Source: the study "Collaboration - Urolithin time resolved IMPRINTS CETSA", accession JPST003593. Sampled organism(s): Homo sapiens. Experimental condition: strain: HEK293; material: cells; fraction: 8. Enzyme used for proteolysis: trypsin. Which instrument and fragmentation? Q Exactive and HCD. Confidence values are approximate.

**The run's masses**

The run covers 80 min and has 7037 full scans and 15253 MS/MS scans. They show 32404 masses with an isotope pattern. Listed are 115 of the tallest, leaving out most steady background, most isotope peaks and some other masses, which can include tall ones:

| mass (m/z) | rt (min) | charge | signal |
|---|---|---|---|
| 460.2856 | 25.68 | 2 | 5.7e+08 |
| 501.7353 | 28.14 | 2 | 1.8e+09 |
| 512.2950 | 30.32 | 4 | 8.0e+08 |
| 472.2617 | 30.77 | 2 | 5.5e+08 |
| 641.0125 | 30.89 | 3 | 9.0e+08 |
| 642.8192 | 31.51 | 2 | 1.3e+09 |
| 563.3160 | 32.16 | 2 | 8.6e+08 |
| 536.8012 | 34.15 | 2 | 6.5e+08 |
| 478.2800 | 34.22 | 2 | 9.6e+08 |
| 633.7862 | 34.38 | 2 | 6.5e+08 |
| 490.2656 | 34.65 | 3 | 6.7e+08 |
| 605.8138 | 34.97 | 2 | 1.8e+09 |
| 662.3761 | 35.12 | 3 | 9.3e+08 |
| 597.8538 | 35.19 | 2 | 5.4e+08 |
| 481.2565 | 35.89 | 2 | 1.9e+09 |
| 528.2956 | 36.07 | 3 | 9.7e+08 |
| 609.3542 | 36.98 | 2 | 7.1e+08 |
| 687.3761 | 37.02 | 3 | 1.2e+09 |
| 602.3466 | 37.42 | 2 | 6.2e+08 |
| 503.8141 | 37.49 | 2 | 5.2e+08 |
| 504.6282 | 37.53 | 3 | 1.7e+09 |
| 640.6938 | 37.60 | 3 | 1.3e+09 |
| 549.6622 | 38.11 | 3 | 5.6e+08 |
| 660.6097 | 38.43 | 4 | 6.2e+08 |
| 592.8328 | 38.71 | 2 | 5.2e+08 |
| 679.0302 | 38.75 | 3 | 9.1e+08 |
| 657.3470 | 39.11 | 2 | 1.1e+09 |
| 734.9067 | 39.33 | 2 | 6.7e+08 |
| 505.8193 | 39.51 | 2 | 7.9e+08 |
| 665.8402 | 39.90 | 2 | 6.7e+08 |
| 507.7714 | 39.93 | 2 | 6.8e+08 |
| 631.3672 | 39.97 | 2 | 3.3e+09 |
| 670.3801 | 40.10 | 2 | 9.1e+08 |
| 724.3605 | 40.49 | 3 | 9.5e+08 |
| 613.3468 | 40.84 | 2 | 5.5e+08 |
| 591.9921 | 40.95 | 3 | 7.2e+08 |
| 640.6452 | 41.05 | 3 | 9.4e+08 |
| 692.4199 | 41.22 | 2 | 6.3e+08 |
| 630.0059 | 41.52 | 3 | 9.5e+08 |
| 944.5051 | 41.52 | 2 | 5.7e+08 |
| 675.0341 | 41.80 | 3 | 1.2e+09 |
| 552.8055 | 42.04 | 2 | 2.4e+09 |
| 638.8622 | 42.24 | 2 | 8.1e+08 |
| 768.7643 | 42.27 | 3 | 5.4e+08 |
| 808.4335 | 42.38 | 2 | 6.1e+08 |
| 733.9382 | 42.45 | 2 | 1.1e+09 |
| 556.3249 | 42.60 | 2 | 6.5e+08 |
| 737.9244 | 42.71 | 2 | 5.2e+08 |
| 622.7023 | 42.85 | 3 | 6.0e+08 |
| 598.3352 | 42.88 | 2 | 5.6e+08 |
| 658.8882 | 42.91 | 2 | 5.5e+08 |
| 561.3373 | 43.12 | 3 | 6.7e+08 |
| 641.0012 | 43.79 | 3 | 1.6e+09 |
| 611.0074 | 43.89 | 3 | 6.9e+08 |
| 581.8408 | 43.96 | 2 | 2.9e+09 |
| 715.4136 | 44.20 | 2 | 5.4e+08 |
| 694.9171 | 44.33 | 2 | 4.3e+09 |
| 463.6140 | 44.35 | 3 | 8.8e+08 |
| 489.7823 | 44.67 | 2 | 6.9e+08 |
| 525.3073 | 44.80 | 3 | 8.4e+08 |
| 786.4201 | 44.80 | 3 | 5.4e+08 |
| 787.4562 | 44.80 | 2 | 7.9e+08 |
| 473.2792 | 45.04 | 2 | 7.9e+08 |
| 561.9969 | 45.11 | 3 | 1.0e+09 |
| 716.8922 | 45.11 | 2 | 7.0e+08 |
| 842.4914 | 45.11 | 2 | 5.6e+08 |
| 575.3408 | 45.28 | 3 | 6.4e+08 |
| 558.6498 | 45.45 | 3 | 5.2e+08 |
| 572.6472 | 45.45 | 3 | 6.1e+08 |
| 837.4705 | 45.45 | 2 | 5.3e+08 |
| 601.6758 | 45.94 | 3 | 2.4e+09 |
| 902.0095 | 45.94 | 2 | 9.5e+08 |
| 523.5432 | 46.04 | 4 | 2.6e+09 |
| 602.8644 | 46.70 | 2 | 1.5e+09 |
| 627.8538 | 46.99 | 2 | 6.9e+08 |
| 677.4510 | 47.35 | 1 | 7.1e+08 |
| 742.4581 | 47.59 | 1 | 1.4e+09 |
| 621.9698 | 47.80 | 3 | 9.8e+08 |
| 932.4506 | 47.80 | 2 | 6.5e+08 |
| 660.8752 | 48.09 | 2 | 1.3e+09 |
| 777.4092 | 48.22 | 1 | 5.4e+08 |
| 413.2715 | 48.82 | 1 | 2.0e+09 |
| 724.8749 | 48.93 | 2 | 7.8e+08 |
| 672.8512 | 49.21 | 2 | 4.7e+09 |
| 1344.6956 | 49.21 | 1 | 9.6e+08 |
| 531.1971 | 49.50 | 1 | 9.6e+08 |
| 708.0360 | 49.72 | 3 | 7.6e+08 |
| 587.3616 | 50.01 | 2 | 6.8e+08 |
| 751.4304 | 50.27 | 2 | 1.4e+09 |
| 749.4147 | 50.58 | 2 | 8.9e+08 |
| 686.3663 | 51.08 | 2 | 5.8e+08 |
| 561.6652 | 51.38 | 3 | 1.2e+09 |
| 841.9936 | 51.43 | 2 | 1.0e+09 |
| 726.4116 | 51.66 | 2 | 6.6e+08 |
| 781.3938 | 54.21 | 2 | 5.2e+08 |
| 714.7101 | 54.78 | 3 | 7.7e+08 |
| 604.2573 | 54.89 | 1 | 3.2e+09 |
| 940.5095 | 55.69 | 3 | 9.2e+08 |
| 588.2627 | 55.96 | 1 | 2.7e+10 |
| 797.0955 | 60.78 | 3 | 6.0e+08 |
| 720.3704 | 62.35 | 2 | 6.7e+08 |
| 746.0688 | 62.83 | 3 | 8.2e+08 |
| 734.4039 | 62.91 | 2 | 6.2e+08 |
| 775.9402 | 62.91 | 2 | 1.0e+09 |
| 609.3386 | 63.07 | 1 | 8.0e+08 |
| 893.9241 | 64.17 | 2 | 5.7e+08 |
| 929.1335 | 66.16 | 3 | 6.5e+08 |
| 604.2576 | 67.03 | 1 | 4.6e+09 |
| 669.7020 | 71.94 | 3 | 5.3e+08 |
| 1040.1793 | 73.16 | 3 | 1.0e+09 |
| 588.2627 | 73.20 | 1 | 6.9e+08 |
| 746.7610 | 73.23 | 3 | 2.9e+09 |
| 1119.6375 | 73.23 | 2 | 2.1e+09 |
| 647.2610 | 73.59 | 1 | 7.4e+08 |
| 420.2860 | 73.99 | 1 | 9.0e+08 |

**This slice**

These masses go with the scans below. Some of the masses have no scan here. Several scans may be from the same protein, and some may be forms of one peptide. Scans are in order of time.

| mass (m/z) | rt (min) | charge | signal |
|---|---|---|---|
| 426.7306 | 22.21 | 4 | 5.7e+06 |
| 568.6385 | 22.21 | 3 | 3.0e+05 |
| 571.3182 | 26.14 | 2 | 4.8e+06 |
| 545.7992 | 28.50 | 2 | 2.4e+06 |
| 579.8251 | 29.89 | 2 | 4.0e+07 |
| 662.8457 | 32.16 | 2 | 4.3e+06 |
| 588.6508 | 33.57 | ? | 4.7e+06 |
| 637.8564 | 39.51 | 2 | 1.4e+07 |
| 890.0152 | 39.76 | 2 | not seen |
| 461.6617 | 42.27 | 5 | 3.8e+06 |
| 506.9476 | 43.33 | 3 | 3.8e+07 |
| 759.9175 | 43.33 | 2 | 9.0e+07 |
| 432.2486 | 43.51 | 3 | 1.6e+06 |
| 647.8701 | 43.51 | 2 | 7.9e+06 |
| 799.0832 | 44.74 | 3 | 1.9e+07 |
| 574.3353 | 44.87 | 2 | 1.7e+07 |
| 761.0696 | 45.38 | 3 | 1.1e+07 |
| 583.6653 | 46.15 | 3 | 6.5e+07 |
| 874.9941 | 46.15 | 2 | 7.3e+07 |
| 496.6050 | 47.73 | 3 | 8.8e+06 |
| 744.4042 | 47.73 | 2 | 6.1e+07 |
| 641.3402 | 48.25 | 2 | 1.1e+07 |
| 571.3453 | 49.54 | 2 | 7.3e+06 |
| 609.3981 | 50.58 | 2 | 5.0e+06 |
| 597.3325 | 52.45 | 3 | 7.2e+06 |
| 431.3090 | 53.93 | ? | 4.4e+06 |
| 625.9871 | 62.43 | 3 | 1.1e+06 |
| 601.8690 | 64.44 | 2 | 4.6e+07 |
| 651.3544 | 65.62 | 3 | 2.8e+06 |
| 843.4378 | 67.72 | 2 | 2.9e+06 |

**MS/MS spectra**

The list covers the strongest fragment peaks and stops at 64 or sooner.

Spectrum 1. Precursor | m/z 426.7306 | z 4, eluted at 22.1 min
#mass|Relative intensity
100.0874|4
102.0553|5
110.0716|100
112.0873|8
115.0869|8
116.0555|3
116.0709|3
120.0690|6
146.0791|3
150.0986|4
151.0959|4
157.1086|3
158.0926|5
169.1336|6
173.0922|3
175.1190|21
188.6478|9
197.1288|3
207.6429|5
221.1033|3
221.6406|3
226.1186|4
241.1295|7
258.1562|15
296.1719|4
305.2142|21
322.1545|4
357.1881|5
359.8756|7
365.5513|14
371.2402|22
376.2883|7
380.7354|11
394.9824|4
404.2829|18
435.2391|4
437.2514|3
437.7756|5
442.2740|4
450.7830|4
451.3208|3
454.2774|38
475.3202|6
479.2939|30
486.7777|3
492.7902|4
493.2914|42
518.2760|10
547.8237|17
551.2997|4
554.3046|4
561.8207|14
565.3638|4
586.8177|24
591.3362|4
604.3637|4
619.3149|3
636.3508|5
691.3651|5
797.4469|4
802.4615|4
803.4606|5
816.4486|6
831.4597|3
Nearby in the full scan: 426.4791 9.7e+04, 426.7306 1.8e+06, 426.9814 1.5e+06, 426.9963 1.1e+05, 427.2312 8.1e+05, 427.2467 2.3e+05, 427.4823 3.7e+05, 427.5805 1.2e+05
Assigned peaks: 102.0553 -> imm E | 110.0716 -> imm H | 112.0873 -> imm R-NH3 | 157.1086 -> y1-H2O | 158.0926 -> y1-NH3 | 175.1190 -> y1 | 258.1562 -> y2-CH4SO | 305.2142 -> tag ion | 322.1545 -> y2 | 357.1881 -> int. AER | 371.2402 -> y3-CH4SO | 376.2883 -> a1 | 380.7354 -> b4(2+) | 404.2829 -> b1 | 435.2391 -> y3 | 475.3202 -> b2 | 493.2914 -> b6(2+) | 518.2760 -> y4-CH4SO | 561.8207 -> b7(2+) | 604.3637 -> b3
Matches:
  (tmtpro)-VAERPQHM(ox)LM(ox)R, 0.99

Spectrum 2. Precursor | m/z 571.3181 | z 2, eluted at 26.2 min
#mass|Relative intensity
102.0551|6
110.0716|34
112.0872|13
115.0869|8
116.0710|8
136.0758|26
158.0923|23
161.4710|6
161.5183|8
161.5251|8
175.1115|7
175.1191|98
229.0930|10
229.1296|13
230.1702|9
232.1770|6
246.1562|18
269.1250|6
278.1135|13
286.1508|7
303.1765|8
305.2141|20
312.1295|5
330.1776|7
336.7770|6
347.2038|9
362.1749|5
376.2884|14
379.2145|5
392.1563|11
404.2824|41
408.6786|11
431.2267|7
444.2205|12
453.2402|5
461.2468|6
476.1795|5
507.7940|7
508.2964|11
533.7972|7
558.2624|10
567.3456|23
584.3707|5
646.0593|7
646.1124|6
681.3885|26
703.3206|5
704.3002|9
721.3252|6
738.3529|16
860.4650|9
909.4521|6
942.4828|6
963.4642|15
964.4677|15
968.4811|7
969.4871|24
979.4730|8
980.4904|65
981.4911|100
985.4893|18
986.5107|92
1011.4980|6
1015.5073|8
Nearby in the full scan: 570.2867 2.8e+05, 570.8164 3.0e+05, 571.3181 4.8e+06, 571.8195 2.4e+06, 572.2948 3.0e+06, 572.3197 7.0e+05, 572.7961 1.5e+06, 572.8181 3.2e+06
Assigned peaks: 112.0872 -> imm R-NH3 | 136.0758 -> imm Y | 158.0923 -> y1-NH3 | 175.1191 -> y1 | 229.1296 -> y2-NH3 | 246.1562 -> y2 | 305.2141 -> tag ion | 330.1776 -> y3-NH3 | 347.2038 -> y3 | 376.2884 -> a1 | 392.1563 -> int. YNN | 404.2824 -> b1 | 444.2205 -> y4-NH3 | 461.2468 -> y4 | 558.2624 -> y5-NH3 | 567.3456 -> b2 | 681.3885 -> b3 | 721.3252 -> y6-NH3 | 738.3529 -> y6
Matches:
  (tmtpro)-VYNNTAR, 0.99

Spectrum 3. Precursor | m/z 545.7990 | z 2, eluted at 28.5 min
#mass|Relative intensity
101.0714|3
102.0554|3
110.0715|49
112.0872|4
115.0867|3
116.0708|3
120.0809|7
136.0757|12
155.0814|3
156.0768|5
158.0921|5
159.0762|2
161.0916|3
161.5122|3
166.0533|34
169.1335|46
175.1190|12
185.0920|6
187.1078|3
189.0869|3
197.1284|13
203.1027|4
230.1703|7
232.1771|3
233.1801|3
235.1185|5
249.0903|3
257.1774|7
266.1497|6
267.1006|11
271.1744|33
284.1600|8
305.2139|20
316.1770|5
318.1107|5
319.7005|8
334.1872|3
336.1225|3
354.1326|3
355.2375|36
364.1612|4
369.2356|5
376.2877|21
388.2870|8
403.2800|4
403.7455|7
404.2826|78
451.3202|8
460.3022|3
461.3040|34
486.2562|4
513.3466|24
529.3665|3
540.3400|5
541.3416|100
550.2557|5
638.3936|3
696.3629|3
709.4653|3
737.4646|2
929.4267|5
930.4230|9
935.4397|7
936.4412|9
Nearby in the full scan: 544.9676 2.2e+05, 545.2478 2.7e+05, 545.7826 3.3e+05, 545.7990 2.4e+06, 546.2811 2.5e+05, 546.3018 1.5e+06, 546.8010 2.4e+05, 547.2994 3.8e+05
Assigned peaks: 102.0554 -> y1-CH4SO | 110.0715 -> imm H | 161.0916 -> int. ST-CO | 166.0533 -> y1 | 169.1335 -> int. PV-CO | 187.1078 -> int. VS | 189.0869 -> int. ST | 197.1284 -> int. PV | 203.1027 -> y2-CH4SO | 235.1185 -> int. HP | 249.0903 -> y2-H2O | 266.1497 -> int. PVS-H2O | 267.1006 -> y2 | 284.1600 -> int. PVS | 305.2139 -> tag ion | 334.1872 -> int. HPV | 336.1225 -> y3-H2O | 354.1326 -> y3 | 369.2356 -> b4(2+) | 376.2877 -> a1 | 403.7455 -> b5-H2O(2+) | 404.2826 -> b1 | 486.2562 -> y5-CH4SO | 513.3466 -> a2 | 541.3416 -> b2 | 550.2557 -> y5 | 638.3936 -> b3 | 709.4653 -> a4 | 737.4646 -> b4
Matches:
  (tmtpro)-VHPVSTM(ox), 0.99

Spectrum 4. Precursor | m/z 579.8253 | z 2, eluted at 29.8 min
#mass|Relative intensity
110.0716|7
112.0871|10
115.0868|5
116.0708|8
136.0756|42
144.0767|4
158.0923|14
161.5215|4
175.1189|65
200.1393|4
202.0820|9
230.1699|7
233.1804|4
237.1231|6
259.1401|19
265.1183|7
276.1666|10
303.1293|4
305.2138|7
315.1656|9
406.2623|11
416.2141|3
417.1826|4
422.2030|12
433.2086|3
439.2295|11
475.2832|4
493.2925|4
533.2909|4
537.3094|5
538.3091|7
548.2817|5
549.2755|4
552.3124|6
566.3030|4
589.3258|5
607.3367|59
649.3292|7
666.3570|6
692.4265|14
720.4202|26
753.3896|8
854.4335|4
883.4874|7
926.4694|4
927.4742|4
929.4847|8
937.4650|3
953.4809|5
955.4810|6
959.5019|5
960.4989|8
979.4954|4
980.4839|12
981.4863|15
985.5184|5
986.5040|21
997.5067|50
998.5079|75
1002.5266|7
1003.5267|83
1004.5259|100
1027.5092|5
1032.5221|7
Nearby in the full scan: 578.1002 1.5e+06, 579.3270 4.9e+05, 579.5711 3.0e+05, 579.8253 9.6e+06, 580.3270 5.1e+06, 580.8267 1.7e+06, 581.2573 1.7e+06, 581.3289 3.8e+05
Assigned peaks: 112.0871 -> imm R-NH3 | 136.0756 -> imm Y | 158.0923 -> y1-NH3 | 175.1189 -> y1 | 259.1401 -> y2-NH3 | 276.1666 -> y2 | 305.2138 -> tag ion | 315.1656 -> int. SNI | 406.2623 -> b1 | 422.2030 -> y3-NH3 | 439.2295 -> y3 | 475.2832 -> b2-H2O | 493.2925 -> b2 | 552.3124 -> y4 | 589.3258 -> b3-H2O | 607.3367 -> b3 | 649.3292 -> y5-NH3 | 666.3570 -> y5 | 692.4265 -> a4 | 720.4202 -> b4 | 753.3896 -> y6 | 883.4874 -> b5
Matches:
  (tmtpro)-TSNIYTR, 0.99

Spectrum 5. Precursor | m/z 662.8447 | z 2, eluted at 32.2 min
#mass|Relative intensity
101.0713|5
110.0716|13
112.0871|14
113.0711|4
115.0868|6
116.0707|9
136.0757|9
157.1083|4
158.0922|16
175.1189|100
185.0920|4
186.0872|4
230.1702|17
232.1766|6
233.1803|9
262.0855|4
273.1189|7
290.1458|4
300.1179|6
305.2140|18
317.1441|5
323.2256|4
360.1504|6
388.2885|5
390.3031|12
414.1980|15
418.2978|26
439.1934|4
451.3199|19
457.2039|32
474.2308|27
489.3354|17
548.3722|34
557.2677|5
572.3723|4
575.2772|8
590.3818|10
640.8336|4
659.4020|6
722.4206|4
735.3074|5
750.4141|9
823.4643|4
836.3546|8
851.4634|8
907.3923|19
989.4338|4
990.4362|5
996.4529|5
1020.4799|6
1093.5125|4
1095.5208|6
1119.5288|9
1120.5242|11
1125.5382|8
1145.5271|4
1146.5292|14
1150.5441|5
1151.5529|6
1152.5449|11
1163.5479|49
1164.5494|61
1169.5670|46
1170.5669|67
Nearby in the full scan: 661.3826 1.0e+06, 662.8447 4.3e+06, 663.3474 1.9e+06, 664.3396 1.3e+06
Assigned peaks: 112.0871 -> imm R-NH3 | 157.1083 -> y1-H2O | 158.0922 -> y1-NH3 | 175.1189 -> y1 | 273.1189 -> y2-NH3 | 290.1458 -> y2 | 300.1179 -> int. PSD | 305.2140 -> tag ion | 360.1504 -> y3-NH3 | 390.3031 -> a1 | 418.2978 -> b1 | 457.2039 -> y4-NH3 | 474.2308 -> y4 | 489.3354 -> b2 | 557.2677 -> y5-H2O | 572.3723 -> b3-H2O | 575.2772 -> y5 | 590.3818 -> b3 | 722.4206 -> a4 | 735.3074 -> y6 | 750.4141 -> b4 | 823.4643 -> a5 | 836.3546 -> y7 | 851.4634 -> b5 | 907.3923 -> y8
Matches:
  (tmtpro)-LATC(cam)TPSDR, 0.99

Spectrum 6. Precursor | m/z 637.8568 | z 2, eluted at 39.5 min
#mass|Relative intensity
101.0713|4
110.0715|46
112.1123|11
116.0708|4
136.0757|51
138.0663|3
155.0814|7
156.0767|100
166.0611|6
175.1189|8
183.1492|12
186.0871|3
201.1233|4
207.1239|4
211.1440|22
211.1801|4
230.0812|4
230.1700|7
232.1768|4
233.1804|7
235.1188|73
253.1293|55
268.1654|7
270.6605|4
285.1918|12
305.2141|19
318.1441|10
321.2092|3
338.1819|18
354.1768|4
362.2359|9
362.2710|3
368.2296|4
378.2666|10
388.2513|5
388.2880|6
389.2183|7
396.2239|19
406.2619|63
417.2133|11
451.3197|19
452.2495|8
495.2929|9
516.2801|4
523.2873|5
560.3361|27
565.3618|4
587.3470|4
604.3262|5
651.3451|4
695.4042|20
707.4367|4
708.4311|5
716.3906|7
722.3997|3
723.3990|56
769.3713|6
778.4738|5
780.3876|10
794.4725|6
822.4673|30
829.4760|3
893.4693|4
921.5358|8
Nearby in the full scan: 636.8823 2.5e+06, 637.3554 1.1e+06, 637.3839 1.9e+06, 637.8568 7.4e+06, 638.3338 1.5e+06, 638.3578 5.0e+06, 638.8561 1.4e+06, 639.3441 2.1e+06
Assigned peaks: 110.0715 -> imm H | 136.0757 -> imm Y | 138.0663 -> y1-H2O | 155.0814 -> int. PG | 156.0767 -> y1 | 201.1233 -> int. VT | 235.1188 -> y2-H2O | 253.1293 -> y2 | 305.2141 -> tag ion | 318.1441 -> int. PGY | 354.1768 -> y3 | 378.2666 -> a1 | 406.2619 -> b1 | 417.2133 -> int. PGYV | 516.2801 -> int. PGYVV | 560.3361 -> b3 | 695.4042 -> a4 | 723.3990 -> b4 | 794.4725 -> a5 | 822.4673 -> b5 | 921.5358 -> b6
Matches:
  (tmtpro)-TPGYVVTPH, 0.99

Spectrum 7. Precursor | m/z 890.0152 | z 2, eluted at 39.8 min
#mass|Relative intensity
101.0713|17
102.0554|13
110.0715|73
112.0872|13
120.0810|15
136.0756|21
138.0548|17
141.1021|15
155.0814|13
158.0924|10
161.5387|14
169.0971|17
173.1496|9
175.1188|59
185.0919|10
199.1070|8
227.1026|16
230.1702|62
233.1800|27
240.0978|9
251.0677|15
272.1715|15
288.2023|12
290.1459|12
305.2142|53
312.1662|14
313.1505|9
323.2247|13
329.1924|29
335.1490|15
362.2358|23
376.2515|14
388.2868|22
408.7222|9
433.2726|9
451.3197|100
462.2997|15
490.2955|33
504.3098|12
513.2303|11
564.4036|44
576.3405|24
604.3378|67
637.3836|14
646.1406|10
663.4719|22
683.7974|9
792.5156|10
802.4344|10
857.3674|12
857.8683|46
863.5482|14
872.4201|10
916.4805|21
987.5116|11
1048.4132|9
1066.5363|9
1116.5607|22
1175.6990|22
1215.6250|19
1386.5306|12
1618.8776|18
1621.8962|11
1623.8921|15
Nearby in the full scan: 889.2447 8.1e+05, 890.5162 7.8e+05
Assigned peaks: 101.0713 -> imm Q | 102.0554 -> imm E | 305.2142 -> tag ion | 313.1505 -> int. NPT | 362.2358 -> b1 | 451.3197 -> y1 | 462.2997 -> a2 | 490.2955 -> b2 | 513.2303 -> int. PTNAE | 564.4036 -> y2 | 576.3405 -> a3 | 604.3378 -> b3 | 663.4719 -> y3 | 792.5156 -> y4 | 802.4344 -> b5 | 863.5482 -> y5 | 916.4805 -> b6 | 987.5116 -> b7 | 1116.5607 -> b8 | 1175.6990 -> y8 | 1215.6250 -> b9
Matches:
  (tmtpro)-GQNPTNAEVLK(tmtpro), 0.99

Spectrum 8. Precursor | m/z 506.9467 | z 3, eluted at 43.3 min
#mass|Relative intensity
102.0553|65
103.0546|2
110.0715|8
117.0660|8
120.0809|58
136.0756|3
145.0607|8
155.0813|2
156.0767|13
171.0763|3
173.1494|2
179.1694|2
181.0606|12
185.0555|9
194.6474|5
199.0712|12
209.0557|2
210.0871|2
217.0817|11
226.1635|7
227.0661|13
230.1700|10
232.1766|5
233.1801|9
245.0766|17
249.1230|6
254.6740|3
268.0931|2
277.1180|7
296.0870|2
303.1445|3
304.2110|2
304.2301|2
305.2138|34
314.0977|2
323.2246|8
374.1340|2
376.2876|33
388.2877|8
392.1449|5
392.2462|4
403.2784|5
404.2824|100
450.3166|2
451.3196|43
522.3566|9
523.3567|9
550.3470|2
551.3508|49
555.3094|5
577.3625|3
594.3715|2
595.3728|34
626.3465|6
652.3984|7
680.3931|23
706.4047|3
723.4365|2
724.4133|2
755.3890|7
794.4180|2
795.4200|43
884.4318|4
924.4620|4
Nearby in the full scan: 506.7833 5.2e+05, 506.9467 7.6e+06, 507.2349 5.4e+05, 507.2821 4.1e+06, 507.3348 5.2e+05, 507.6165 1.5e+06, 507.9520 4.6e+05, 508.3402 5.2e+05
Assigned peaks: 102.0553 -> imm E | 117.0660 -> int. SG-CO | 120.0809 -> imm F | 145.0607 -> int. SG | 199.0712 -> int. ES-H2O | 217.0817 -> int. ES | 226.1635 -> y1(2+) | 227.0661 -> int. ED-H2O | 245.0766 -> int. ED | 249.1230 -> int. FE-CO | 254.6740 -> y2(2+) | 277.1180 -> int. FE | 305.2138 -> tag ion | 374.1340 -> int. FED-H2O | 376.2876 -> a1 | 392.1449 -> int. FED | 404.2824 -> b1 | 451.3196 -> y1 | 523.3567 -> a2 | 551.3508 -> b2 | 577.3625 -> y3-H2O | 595.3728 -> y3 | 652.3984 -> a3 | 680.3931 -> b3 | 706.4047 -> y4-H2O | 724.4133 -> y4 | 795.4200 -> b4 | 924.4620 -> b5
Matches:
  (tmtpro)-VFEDESGK(tmtpro), 0.99

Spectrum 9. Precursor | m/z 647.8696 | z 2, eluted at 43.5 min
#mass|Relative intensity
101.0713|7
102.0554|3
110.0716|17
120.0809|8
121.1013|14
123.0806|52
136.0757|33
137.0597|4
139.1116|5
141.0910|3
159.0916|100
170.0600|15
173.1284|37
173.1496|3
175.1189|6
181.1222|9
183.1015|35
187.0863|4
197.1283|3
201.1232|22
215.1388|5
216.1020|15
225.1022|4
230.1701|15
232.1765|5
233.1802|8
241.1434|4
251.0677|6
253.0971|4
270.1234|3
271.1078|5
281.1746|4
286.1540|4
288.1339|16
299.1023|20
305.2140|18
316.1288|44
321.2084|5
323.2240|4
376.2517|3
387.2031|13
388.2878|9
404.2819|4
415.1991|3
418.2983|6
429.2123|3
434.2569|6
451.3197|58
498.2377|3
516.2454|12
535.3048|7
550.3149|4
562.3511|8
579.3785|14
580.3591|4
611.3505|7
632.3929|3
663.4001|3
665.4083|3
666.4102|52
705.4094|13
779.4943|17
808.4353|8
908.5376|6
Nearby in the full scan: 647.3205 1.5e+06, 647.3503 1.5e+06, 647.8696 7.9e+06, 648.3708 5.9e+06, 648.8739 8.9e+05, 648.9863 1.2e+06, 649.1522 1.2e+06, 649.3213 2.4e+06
Assigned peaks: 101.0713 -> imm Q | 102.0554 -> imm E | 159.0916 -> imm W | 173.1284 -> a2 | 201.1232 -> b2 | 286.1540 -> int. VW | 288.1339 -> int. WE-CO | 305.2140 -> tag ion | 316.1288 -> int. WE | 387.2031 -> b3 | 415.1991 -> int. VWE | 429.2123 -> int. WEI | 451.3197 -> y1 | 498.2377 -> b4-H2O | 516.2454 -> b4 | 562.3511 -> y2-NH3 | 579.3785 -> y2 | 666.4102 -> y3 | 779.4943 -> y4 | 908.5376 -> y5
Matches:
  TVWEISQK(tmtpro), 0.99

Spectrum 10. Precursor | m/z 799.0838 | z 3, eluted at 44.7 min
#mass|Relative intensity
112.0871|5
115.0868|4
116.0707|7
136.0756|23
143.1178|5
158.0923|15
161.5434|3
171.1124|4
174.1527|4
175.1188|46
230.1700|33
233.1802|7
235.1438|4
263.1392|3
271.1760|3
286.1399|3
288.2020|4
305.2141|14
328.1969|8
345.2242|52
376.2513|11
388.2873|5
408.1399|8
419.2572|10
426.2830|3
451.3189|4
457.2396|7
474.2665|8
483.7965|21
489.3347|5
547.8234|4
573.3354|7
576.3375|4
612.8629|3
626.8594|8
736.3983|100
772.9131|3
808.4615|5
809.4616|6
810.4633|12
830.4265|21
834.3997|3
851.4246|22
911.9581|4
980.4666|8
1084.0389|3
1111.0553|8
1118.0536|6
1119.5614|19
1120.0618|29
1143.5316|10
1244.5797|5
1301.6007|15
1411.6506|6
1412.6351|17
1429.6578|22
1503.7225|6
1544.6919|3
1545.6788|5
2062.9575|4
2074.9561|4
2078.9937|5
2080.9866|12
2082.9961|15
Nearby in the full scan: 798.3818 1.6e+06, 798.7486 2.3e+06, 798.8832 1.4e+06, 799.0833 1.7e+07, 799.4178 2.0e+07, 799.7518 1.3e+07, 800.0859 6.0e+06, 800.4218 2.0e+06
Assigned peaks: 112.0871 -> imm R-NH3 | 136.0756 -> imm Y | 143.1178 -> int. GL-CO | 158.0923 -> y1-NH3 | 171.1124 -> int. GL | 175.1188 -> y1 | 235.1438 -> int. YV-CO | 263.1392 -> int. YV | 271.1760 -> y2-NH3 | 286.1399 -> int. VEG | 288.2020 -> y2 | 305.2141 -> tag ion | 328.1969 -> y3-NH3 | 345.2242 -> y3 | 408.1399 -> int. YED | 419.2572 -> b1 | 426.2830 -> b2(2+) | 457.2396 -> y4-NH3 | 474.2665 -> y4 | 483.7965 -> b3(2+) | 547.8234 -> b4(2+) | 573.3354 -> y5 | 576.3375 -> b5(2+) | 626.8594 -> b6(2+) | 736.3983 -> y6 | 772.9131 -> b8(2+) | 830.4265 -> b9(2+) | 834.3997 -> y7-NH3 | 851.4246 -> y7 | 911.9581 -> b10(2+) | 980.4666 -> y8 | 1143.5316 -> y9 | 1244.5797 -> y10 | 1301.6007 -> y11 | 1411.6506 -> y12-H2O | 1412.6351 -> y12-NH3 | 1429.6578 -> y12 | 1544.6919 -> y13
Matches:
  (tmtpro)-NK(tmtpro)DQGTYEDYVEGLR, 0.99

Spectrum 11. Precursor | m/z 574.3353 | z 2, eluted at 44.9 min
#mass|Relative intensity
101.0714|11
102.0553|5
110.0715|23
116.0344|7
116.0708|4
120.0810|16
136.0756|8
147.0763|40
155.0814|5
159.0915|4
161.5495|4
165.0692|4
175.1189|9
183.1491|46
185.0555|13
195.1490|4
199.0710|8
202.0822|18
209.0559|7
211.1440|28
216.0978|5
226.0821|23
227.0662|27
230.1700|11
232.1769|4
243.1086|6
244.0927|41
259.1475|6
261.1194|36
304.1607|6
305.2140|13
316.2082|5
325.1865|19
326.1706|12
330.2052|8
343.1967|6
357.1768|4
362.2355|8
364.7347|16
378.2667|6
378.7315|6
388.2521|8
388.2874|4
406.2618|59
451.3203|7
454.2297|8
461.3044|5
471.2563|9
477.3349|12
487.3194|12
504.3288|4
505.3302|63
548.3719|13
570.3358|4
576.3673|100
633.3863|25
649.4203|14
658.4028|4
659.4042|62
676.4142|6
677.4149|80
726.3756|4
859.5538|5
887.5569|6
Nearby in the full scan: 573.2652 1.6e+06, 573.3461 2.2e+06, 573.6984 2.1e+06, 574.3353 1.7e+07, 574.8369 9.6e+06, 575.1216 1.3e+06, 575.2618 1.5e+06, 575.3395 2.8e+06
Assigned peaks: 101.0714 -> imm Q | 147.0763 -> y1 | 183.1491 -> int. PL-CO | 211.1440 -> int. PL | 243.1086 -> y2-H2O | 244.0927 -> y2-NH3 | 261.1194 -> y2 | 305.2140 -> tag ion | 325.1865 -> int. PLN | 357.1768 -> y3-NH3 | 378.2667 -> a1 | 406.2618 -> b1 | 454.2297 -> y4-NH3 | 471.2563 -> y4 | 477.3349 -> a2 | 487.3194 -> b2-H2O | 505.3302 -> b2 | 548.3719 -> a3 | 576.3673 -> b3 | 649.4203 -> a4 | 659.4042 -> b4-H2O | 677.4149 -> b4 | 859.5538 -> a6 | 887.5569 -> b6
Matches:
  (tmtpro)-TVATPLNQ, 0.99

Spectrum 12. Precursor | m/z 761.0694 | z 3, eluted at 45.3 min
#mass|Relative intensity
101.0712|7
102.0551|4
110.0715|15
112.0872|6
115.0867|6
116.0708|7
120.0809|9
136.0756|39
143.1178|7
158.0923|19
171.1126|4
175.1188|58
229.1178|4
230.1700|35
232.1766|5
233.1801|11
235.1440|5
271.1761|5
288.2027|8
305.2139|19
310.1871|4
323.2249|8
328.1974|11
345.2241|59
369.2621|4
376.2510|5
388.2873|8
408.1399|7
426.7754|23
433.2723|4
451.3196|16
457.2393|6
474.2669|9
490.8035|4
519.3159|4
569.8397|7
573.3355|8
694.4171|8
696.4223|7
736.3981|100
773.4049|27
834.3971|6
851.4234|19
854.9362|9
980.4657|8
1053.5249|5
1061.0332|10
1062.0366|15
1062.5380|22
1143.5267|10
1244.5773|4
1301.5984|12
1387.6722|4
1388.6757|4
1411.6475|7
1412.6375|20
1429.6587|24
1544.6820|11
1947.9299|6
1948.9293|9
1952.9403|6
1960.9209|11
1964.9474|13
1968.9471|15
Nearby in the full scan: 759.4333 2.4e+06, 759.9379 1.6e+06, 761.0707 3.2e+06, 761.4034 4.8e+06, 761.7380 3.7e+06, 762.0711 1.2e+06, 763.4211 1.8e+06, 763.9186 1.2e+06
Against scan 10, this peptide measures about 114.04 Da lighter. The peaks in common include scan 10's y6, y7, y8, y9, y10, y11, y12 and y13. Shifted by that mass, divided by the ion's charge: that scan's b2(2+) to 369.2621 (b1(2+) here), b3(2+) to 426.7754 (b2(2+) here), b4(2+) to 490.8035 (b3(2+) here), b5(2+) to 519.3159 (b4(2+) here), b6(2+) to 569.8397 (b5(2+) here).
Assigned peaks: 101.0712 -> imm Q | 102.0551 -> imm E | 112.0872 -> imm R-NH3 | 136.0756 -> imm Y | 143.1178 -> int. GL-CO | 158.0923 -> y1-NH3 | 171.1126 -> int. GL | 175.1188 -> y1 | 229.1178 -> int. VE | 271.1761 -> y2-NH3 | 288.2027 -> y2 | 305.2139 -> tag ion | 328.1974 -> y3-NH3 | 345.2241 -> y3 | 369.2621 -> b1(2+) | 408.1399 -> int. YED | 426.7754 -> b2(2+) | 457.2393 -> y4-NH3 | 474.2669 -> y4 | 490.8035 -> b3(2+) | 519.3159 -> b4(2+) | 569.8397 -> b5(2+) | 573.3355 -> y5 | 736.3981 -> y6 | 773.4049 -> b8(2+) | 834.3971 -> y7-NH3 | 851.4234 -> y7 | 854.9362 -> b9(2+) | 980.4657 -> y8 | 1143.5267 -> y9 | 1244.5773 -> y10 | 1301.5984 -> y11 | 1411.6475 -> y12-H2O | 1412.6375 -> y12-NH3 | 1429.6587 -> y12 | 1544.6820 -> y13
Matches:
  (tmtpro)-K(tmtpro)DQGTYEDYVEGLR, 0.99

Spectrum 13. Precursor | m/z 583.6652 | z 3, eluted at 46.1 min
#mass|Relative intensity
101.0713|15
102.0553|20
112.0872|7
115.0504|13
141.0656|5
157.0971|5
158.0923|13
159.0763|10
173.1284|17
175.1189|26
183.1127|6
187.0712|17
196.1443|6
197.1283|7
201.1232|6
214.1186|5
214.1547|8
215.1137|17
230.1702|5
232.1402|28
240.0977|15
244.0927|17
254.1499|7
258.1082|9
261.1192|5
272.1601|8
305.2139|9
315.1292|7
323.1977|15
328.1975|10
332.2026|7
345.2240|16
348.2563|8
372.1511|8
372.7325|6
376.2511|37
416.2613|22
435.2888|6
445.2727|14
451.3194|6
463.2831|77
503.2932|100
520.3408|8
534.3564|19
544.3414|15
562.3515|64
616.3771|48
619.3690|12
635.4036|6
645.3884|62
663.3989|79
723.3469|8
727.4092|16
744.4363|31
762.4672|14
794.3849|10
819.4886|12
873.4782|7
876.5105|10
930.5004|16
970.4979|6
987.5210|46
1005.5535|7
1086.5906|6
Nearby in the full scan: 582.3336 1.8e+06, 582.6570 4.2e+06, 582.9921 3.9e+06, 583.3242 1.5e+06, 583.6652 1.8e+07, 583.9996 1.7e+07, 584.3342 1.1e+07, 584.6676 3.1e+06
Assigned peaks: 101.0713 -> imm Q | 102.0553 -> imm E | 112.0872 -> imm R-NH3 | 115.0504 -> int. GG | 141.0656 -> int. SA-H2O | 157.0971 -> int. VG | 158.0923 -> y1-NH3 | 159.0763 -> int. SA | 173.1284 -> int. VT-CO | 175.1189 -> y1 | 183.1127 -> int. VT-H2O | 187.0712 -> int. GE | 201.1232 -> int. VT | 214.1186 -> int. VGG | 215.1137 -> y2-NH3 | 232.1402 -> y2 | 240.0977 -> int. EQ-H2O | 244.0927 -> int. GGE | 254.1499 -> int. ISA-H2O | 258.1082 -> int. EQ | 272.1601 -> int. ISA | 305.2139 -> tag ion | 315.1292 -> int. GEQ | 328.1975 -> y3-NH3 | 345.2240 -> y3 | 348.2563 -> a1 | 372.1511 -> int. GGEQ | 376.2511 -> b1 | 416.2613 -> y4 | 435.2888 -> a2 | 445.2727 -> b2-H2O | 463.2831 -> b2 | 503.2932 -> y5 | 534.3564 -> a3 | 544.3414 -> b3-H2O | 562.3515 -> b3 | 616.3771 -> y6 | 635.4036 -> a4 | 645.3884 -> b4-H2O | 663.3989 -> b4 | 727.4092 -> y7-NH3 | 744.4363 -> y7 | 762.4672 -> b5 | 819.4886 -> b6 | 873.4782 -> y8 | 876.5105 -> b7 | 930.5004 -> y9 | 970.4979 -> y10-NH3 | 987.5210 -> y10 | 1005.5535 -> b8 | 1086.5906 -> y11
Matches:
  (tmtpro)-ASVTVGGEQISAIGR, 0.99

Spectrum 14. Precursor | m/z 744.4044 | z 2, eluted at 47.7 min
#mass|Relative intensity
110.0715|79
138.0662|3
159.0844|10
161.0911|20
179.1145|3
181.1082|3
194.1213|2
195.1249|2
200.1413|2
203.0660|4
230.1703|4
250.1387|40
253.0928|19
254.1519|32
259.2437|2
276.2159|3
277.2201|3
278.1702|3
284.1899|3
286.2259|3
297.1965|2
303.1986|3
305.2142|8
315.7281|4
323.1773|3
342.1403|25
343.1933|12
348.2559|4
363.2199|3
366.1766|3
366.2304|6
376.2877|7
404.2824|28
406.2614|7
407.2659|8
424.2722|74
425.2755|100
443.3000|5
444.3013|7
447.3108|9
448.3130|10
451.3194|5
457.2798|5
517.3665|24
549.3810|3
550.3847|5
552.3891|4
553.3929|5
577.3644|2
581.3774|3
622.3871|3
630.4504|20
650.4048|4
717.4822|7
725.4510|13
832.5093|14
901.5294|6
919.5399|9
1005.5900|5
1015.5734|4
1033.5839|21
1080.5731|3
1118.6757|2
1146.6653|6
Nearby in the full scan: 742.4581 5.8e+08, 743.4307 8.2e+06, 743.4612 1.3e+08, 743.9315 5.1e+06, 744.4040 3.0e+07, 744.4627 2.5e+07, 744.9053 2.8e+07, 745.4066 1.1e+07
Assigned peaks: 110.0715 -> imm H | 305.2142 -> tag ion | 342.1403 -> y3 | 366.1766 -> int. LHD | 376.2877 -> a1 | 404.2824 -> b1 | 517.3665 -> b2 | 630.4504 -> b3 | 717.4822 -> b4 | 832.5093 -> b5 | 901.5294 -> b6-H2O | 919.5399 -> b6 | 1005.5900 -> a7 | 1015.5734 -> b7-H2O | 1033.5839 -> b7 | 1118.6757 -> a8 | 1146.6653 -> b8
Matches:
  (tmtpro)-VLLSDSNLHDA, 0.99

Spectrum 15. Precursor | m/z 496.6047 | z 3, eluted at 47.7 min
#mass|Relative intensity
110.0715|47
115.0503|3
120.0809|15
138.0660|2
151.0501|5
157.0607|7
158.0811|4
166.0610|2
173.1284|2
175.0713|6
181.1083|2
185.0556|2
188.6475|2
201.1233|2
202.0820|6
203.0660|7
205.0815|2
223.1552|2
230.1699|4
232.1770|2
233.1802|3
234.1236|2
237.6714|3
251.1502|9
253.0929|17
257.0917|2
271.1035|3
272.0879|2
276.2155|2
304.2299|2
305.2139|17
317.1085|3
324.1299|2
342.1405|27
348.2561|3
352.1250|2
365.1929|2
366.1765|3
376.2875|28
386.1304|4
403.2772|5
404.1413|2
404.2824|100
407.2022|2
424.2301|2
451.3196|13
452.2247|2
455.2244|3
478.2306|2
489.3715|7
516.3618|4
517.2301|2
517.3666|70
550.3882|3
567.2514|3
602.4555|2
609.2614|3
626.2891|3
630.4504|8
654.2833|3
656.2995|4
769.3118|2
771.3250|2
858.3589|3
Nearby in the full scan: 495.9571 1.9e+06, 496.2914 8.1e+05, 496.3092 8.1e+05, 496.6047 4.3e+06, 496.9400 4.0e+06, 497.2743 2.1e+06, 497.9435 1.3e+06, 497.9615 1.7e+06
Same neutral mass as scan 14, in a different charge state and at about the same time. Shared peaks include scan 14's b1, b2, b3 and y3.
Assigned peaks: 110.0715 -> imm H | 173.1284 -> int. LS-CO | 175.0713 -> int. SD-CO | 185.0556 -> int. SD-H2O | 201.1233 -> int. LS | 202.0820 -> int. SN | 203.0660 -> int. SD | 205.0815 -> y2 | 223.1552 -> int. LH-CO | 251.1502 -> int. LH | 253.0929 -> int. HD | 305.2139 -> tag ion | 317.1085 -> int. DSN | 324.1299 -> y3-H2O | 342.1405 -> y3 | 365.1929 -> int. NLH | 366.1765 -> int. LHD | 376.2875 -> a1 | 404.1413 -> int. SDSN | 404.2824 -> b1 | 452.2247 -> int. SNLH | 455.2244 -> y4 | 489.3715 -> a2 | 517.3666 -> b2 | 602.4555 -> a3 | 630.4504 -> b3 | 656.2995 -> y6 | 771.3250 -> y7 | 858.3589 -> y8
Matches:
  (tmtpro)-VLLSDSNLHDA, 0.99

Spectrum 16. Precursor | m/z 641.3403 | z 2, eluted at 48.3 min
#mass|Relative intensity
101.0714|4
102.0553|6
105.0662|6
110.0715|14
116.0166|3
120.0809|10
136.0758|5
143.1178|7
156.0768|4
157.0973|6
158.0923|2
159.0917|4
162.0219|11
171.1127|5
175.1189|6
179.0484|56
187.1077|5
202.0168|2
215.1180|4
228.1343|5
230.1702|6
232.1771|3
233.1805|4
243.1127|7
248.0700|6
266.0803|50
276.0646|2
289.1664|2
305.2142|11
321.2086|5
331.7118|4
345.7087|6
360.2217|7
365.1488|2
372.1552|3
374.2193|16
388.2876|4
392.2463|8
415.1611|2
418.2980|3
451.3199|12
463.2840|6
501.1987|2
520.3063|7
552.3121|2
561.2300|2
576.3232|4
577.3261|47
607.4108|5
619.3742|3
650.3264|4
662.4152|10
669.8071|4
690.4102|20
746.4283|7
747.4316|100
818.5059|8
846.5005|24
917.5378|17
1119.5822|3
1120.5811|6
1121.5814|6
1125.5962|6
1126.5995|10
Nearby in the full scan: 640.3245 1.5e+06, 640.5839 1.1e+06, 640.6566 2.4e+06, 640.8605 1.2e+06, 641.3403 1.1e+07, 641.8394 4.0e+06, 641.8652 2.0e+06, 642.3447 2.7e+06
Assigned peaks: 143.1178 -> int. GI-CO | 157.0973 -> int. GV | 171.1127 -> int. GI | 179.0484 -> y1 | 187.1077 -> int. VS | 228.1343 -> int. GGI | 248.0700 -> y2-H2O | 266.0803 -> y2 | 305.2142 -> tag ion | 365.1488 -> y3 | 392.2463 -> b1 | 463.2840 -> b2 | 520.3063 -> b3 | 577.3261 -> b4 | 662.4152 -> a5 | 690.4102 -> b5 | 747.4316 -> b6 | 818.5059 -> a7 | 846.5005 -> b7 | 917.5378 -> b8
Matches:
  (tmtpro)-SAGGIGVAVSC(cam), 0.99

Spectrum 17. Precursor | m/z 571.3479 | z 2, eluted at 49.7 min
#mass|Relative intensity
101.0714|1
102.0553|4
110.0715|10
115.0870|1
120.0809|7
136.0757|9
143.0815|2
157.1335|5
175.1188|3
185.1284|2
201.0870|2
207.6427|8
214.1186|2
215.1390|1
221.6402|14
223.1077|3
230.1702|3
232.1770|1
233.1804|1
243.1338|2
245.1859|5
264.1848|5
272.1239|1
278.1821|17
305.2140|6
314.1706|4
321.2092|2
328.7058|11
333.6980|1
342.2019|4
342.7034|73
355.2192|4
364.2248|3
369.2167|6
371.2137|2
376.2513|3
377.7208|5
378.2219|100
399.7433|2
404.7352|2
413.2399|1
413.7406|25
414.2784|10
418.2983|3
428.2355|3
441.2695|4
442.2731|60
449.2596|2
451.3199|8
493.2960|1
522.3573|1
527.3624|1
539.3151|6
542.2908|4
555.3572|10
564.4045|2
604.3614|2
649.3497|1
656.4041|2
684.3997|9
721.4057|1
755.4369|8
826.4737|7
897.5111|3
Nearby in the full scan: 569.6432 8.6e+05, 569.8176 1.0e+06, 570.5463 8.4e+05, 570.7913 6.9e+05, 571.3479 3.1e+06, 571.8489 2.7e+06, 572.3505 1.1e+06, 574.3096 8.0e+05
Assigned peaks: 102.0553 -> imm E | 110.0715 -> imm H | 115.0870 -> int. AA-CO | 143.0815 -> int. AA | 157.1335 -> int. AL-CO | 185.1284 -> int. AL | 201.0870 -> int. EA | 214.1186 -> int. AAA | 215.1390 -> int. LE-CO | 243.1338 -> int. LE | 245.1859 -> y2 | 272.1239 -> int. EAA | 305.2140 -> tag ion | 314.1706 -> int. LEA | 369.2167 -> b4-H2O(2+) | 378.2219 -> b4(2+) | 404.7352 -> b5-H2O(2+) | 413.7406 -> b5(2+) | 414.2784 -> a1 | 442.2731 -> b1 | 449.2596 -> b6(2+) | 527.3624 -> a2 | 555.3572 -> b2 | 656.4041 -> a3 | 684.3997 -> b3 | 755.4369 -> b4 | 826.4737 -> b5 | 897.5111 -> b6
Matches:
  (tmtpro)-HLEAAALL, 0.95

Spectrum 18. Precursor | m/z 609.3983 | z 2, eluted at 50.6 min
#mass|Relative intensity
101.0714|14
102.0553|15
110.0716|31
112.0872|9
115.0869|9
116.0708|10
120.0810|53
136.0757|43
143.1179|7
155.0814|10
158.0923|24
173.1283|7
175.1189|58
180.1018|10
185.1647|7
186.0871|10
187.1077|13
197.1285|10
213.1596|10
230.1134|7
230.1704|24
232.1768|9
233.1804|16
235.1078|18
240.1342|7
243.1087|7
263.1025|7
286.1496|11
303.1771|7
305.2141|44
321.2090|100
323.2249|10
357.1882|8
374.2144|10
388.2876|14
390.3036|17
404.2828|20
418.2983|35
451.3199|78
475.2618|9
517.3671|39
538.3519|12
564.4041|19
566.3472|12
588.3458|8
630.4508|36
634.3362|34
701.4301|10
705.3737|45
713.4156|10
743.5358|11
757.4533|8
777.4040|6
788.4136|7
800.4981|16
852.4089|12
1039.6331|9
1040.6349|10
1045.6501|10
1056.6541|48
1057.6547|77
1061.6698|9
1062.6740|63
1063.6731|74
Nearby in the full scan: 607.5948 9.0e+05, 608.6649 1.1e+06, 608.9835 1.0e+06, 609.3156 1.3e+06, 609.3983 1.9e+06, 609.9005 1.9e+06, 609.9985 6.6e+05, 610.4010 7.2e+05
Assigned peaks: 112.0872 -> imm R-NH3 | 158.0923 -> y1-NH3 | 175.1189 -> y1 | 230.1134 -> int. TAG | 286.1496 -> y3-NH3 | 303.1771 -> y3 | 305.2141 -> tag ion | 357.1882 -> y4-NH3 | 374.2144 -> y4 | 390.3036 -> a1 | 418.2983 -> b1 | 475.2618 -> y5 | 517.3671 -> b2 | 588.3458 -> y6 | 630.4508 -> b3 | 701.4301 -> y7 | 743.5358 -> b4 | 800.4981 -> y8
Matches:
  (tmtpro)-LVIITAGAR, 0.99

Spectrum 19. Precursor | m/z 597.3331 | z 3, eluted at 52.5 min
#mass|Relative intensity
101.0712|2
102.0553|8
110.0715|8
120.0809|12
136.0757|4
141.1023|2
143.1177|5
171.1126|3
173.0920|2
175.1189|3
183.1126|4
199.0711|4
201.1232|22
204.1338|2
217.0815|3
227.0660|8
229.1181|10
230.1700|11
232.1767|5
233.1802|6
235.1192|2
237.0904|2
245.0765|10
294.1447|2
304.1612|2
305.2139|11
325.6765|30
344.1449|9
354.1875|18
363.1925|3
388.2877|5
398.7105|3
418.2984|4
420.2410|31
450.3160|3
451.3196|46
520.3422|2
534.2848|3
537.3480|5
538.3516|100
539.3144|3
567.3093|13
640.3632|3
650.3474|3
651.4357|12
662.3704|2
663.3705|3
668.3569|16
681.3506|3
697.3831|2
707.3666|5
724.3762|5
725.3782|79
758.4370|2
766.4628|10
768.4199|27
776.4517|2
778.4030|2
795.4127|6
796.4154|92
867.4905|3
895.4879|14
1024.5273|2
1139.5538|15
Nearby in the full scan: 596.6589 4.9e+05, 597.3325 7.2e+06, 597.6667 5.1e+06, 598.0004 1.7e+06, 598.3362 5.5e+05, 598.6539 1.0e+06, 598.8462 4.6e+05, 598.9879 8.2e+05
Assigned peaks: 102.0553 -> imm E | 120.0809 -> imm F | 143.1177 -> int. AV-CO | 171.1126 -> int. AV | 183.1126 -> int. IS-H2O | 201.1232 -> int. IS | 217.0815 -> int. ED-CO | 227.0660 -> int. ED-H2O | 229.1181 -> int. VE | 245.0765 -> int. ED | 305.2139 -> tag ion | 344.1449 -> int. VED | 420.2410 -> b1 | 451.3196 -> y1 | 520.3422 -> y2-H2O | 538.3516 -> y2 | 539.3144 -> a2 | 567.3093 -> b2 | 640.3632 -> a3 | 650.3474 -> b3-H2O | 651.4357 -> y3 | 668.3569 -> b3 | 697.3831 -> a4 | 707.3666 -> b4-H2O | 725.3782 -> b4 | 766.4628 -> y4 | 768.4199 -> a5 | 778.4030 -> b5-H2O | 796.4154 -> b5 | 867.4905 -> a6 | 895.4879 -> b6 | 1024.5273 -> b7 | 1139.5538 -> b8
Matches:
  (tmtpro)-DFTGAVEDISK(tmtpro), 0.99

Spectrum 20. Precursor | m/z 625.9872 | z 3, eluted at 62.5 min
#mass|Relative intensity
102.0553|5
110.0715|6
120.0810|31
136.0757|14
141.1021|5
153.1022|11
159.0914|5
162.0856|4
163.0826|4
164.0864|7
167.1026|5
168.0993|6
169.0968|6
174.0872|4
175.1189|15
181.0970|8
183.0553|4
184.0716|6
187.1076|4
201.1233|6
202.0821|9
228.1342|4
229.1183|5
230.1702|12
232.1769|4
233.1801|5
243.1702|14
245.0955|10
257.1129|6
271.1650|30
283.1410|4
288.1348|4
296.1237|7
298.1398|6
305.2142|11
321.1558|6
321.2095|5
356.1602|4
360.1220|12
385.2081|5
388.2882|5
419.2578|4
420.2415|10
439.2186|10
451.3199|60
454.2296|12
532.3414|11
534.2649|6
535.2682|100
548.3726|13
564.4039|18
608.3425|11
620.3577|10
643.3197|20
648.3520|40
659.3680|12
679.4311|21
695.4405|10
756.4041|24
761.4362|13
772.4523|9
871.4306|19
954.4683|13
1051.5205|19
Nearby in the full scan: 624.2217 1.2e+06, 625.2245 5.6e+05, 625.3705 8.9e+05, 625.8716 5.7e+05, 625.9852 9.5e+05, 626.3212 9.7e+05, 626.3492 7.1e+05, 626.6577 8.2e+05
Assigned peaks: 120.0810 -> imm F | 136.0757 -> imm Y | 175.1189 -> y1 | 305.2142 -> tag ion | 321.1558 -> y2-NH3 | 360.1220 -> int. PM(ox)D | 420.2415 -> b1 | 535.2682 -> b2 | 620.3577 -> a3 | 643.3197 -> y5 | 648.3520 -> b3 | 756.4041 -> y6 | 761.4362 -> b4 | 871.4306 -> y7 | 954.4683 -> y8-CH4SO | 1051.5205 -> y9-CH4SO
Matches:
  (tmtpro)-DDILPM(ox)DLGTFYR, 0.99

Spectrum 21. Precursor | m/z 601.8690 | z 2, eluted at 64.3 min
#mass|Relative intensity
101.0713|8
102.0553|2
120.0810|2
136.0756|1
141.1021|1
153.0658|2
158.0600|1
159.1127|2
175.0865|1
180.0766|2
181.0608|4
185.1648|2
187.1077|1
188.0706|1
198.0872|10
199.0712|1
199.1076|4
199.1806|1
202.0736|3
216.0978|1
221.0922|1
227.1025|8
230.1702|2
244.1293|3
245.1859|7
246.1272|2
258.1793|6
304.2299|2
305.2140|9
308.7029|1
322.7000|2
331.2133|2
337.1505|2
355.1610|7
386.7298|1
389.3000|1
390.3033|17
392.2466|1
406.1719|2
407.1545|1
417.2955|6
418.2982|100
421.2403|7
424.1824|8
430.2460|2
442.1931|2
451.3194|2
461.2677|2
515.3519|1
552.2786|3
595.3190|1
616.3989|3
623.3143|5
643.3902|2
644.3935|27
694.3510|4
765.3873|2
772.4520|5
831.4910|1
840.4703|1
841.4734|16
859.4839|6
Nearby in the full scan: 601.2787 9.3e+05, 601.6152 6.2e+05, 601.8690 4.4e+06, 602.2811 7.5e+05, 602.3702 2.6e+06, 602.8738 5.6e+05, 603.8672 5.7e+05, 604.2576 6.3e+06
Assigned peaks: 101.0713 -> imm Q | 102.0553 -> imm E | 159.1127 -> int. SV-CO | 187.1077 -> int. SV | 198.0872 -> int. QS-H2O | 199.1076 -> int. PE-CO | 216.0978 -> int. QS | 227.1025 -> int. PE | 245.1859 -> y2 | 305.2140 -> tag ion | 337.1505 -> int. PEQ-H2O | 355.1610 -> int. PEQ | 390.3033 -> a1 | 418.2982 -> b1 | 442.1931 -> int. PEQS | 515.3519 -> b2 | 616.3989 -> a3 | 644.3935 -> b3 | 772.4520 -> b4 | 831.4910 -> a5 | 841.4734 -> b5-H2O | 859.4839 -> b5
Matches:
  (tmtpro)-IPEQSVLL, 0.98

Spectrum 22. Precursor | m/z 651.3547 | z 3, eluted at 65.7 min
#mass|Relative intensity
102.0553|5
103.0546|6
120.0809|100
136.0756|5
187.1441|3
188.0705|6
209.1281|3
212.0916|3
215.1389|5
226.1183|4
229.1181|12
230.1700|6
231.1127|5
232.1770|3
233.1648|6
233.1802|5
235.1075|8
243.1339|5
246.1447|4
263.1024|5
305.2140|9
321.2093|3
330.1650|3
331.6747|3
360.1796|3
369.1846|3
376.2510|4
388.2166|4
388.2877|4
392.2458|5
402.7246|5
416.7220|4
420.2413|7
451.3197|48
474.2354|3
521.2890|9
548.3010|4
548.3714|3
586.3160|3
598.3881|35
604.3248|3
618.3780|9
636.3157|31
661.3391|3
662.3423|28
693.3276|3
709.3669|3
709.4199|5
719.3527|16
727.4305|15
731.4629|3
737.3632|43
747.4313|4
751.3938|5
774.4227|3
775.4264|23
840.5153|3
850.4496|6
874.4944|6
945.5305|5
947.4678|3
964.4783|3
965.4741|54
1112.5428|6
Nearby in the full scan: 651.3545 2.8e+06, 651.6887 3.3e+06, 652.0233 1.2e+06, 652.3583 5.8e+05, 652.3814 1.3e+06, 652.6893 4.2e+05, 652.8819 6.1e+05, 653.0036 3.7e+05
Assigned peaks: 102.0553 -> imm E | 120.0809 -> imm F | 187.1441 -> int. TI-CO | 215.1389 -> int. TI | 229.1181 -> int. ID | 235.1075 -> int. DF-CO | 243.1339 -> int. LE | 263.1024 -> int. DF | 305.2140 -> tag ion | 330.1650 -> int. DTI | 392.2458 -> b1 | 451.3197 -> y1 | 521.2890 -> b2 | 598.3881 -> y2 | 636.3157 -> b3 | 709.3669 -> a4 | 709.4199 -> y3-H2O | 719.3527 -> b4-H2O | 727.4305 -> y3 | 737.3632 -> b4 | 840.5153 -> y4 | 850.4496 -> b5 | 947.4678 -> b6-H2O | 965.4741 -> b6 | 1112.5428 -> b7
Matches:
  (tmtpro)-SEDTIDFLEFK(tmtpro), 0.99

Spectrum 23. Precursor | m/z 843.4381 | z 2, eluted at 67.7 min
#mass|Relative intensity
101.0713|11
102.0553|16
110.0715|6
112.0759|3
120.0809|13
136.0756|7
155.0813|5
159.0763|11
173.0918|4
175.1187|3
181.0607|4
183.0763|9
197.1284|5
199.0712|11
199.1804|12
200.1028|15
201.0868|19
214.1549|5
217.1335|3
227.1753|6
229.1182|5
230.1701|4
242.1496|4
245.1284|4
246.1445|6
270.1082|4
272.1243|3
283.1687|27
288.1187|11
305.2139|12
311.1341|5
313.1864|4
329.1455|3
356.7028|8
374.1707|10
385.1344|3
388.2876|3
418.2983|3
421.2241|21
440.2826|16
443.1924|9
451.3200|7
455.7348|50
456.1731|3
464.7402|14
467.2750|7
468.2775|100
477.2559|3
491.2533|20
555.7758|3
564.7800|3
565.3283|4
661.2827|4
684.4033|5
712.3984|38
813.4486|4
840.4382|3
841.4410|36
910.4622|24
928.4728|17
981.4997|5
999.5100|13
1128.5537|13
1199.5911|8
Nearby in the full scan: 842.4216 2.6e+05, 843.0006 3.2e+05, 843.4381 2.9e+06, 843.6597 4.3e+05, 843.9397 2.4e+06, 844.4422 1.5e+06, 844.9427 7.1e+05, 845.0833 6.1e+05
Assigned peaks: 101.0713 -> imm Q | 102.0553 -> imm E | 120.0809 -> imm F | 136.0756 -> imm Y | 159.0763 -> int. SA | 173.0918 -> int. AE-CO | 183.0763 -> int. AE-H2O | 199.1804 -> int. LL-CO | 200.1028 -> int. AQ | 201.0868 -> int. AE | 214.1549 -> int. QL-CO | 217.1335 -> int. PF-CO | 227.1753 -> int. LL | 229.1182 -> y2-NH3 | 242.1496 -> int. QL | 245.1284 -> int. PF | 246.1445 -> y2 | 270.1082 -> int. ESA-H2O | 272.1243 -> int. AEA | 288.1187 -> int. ESA | 305.2139 -> tag ion | 311.1341 -> int. EAQ-H2O | 313.1864 -> int. AQL | 329.1455 -> int. EAQ | 374.1707 -> int. PFE | 440.2826 -> a1 | 468.2775 -> b1 | 565.3283 -> b2 | 661.2827 -> int. PFESAE | 684.4033 -> a3 | 712.3984 -> b3 | 813.4486 -> a4 | 841.4410 -> b4 | 910.4622 -> b5-H2O | 928.4728 -> b5 | 981.4997 -> b6-H2O | 999.5100 -> b6 | 1128.5537 -> b7 | 1199.5911 -> b8
Matches:
  (tmtpro)-YPFESAEAQLLN, 0.99

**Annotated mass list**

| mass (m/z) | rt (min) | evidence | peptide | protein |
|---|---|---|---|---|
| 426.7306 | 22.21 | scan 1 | (tmtpro)-VAERPQHM(ox)LM(ox)R | RRM1 |
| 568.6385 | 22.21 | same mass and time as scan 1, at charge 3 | (tmtpro)-VAERPQHM(ox)LM(ox)R | RRM1 |
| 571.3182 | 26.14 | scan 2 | (tmtpro)-VYNNTAR | RRM1 |
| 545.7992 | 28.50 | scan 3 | (tmtpro)-VHPVSTM(ox) | LDHA (or a close relative) |
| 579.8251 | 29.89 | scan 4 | (tmtpro)-TSNIYTR | RRM1 |
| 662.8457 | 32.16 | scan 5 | (tmtpro)-LATC(cam)TPSDR | ATG13 |
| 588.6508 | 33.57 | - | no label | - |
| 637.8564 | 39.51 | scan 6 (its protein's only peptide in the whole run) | (tmtpro)-TPGYVVTPH | QARS1 (rests on one peptide) |
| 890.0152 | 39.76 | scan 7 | (tmtpro)-GQNPTNAEVLK(tmtpro) | MYL6 (or a close relative) |
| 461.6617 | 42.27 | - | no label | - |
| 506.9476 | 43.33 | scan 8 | (tmtpro)-VFEDESGK(tmtpro) | DTD1 |
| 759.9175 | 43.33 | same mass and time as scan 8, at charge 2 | (tmtpro)-VFEDESGK(tmtpro) | DTD1 |
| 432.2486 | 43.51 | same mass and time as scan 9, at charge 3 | TVWEISQK(tmtpro) | RRM1 |
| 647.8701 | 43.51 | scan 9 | TVWEISQK(tmtpro) | RRM1 |
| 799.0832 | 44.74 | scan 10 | (tmtpro)-NK(tmtpro)DQGTYEDYVEGLR | MYL6 |
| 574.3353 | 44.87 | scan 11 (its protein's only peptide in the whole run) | (tmtpro)-TVATPLNQ | EIF4H (rests on one peptide) |
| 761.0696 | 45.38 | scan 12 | (tmtpro)-K(tmtpro)DQGTYEDYVEGLR | MYL6 |
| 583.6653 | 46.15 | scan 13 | (tmtpro)-ASVTVGGEQISAIGR | DTD1 |
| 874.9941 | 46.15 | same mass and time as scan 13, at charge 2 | (tmtpro)-ASVTVGGEQISAIGR | DTD1 |
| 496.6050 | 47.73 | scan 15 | (tmtpro)-VLLSDSNLHDA | CIAPIN1 |
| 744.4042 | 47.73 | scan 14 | (tmtpro)-VLLSDSNLHDA | CIAPIN1 |
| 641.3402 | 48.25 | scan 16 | (tmtpro)-SAGGIGVAVSC(cam) | RRM1 |
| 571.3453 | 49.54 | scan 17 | (tmtpro)-HLEAAALL | TRMT6 |
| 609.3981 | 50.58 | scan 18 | (tmtpro)-LVIITAGAR | LDHA (or a close relative) |
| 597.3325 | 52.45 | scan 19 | (tmtpro)-DFTGAVEDISK(tmtpro) | GOT2 |
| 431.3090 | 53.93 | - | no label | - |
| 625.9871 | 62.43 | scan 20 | (tmtpro)-DDILPM(ox)DLGTFYR | ATG13 |
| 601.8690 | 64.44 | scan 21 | (tmtpro)-IPEQSVLL | GOT2 |
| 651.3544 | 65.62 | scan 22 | (tmtpro)-SEDTIDFLEFK(tmtpro) | HEATR6 |
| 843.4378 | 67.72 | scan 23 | (tmtpro)-YPFESAEAQLLN | RRM1 |

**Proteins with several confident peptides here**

- Scans 1, 2, 4, 9, 16 and 23: 6 peptides of Ribonucleoside-diphosphate reductase large subunit (RRM1, P23921). These scans cover residues 163-173, 244-254, 278-284, 517-528, 621-627 and 682-689 of its 792 residues.
- Scans 3 and 18: 2 peptides of L-lactate dehydrogenase A chain (LDHA, P00338). These scans cover residues 91-99 and 270-276 of its 332 residues. Each could also come from a close relative.
- Scans 5 and 20: 2 peptides of Autophagy-related protein 13 (ATG13, O75143). These scans cover residues 328-336 and 456-468 of its 517 residues.
- Scans 7, 10 and 12: 3 peptides of Myosin light polypeptide 6 (MYL6, P60660). These scans cover residues 40-50 and 80-94 of its 151 residues. 1 of the peptides could also come from a close relative.
- Scans 8 and 13: 2 peptides of D-aminoacyl-tRNA deacylase 1 (DTD1, Q8TEA8). These scans cover residues 11-25 and 54-61 of its 209 residues.
- Scans 19 and 21: 2 peptides of Aspartate aminotransferase, mitochondrial (GOT2, P00505). These scans cover residues 190-208 of its 430 residues.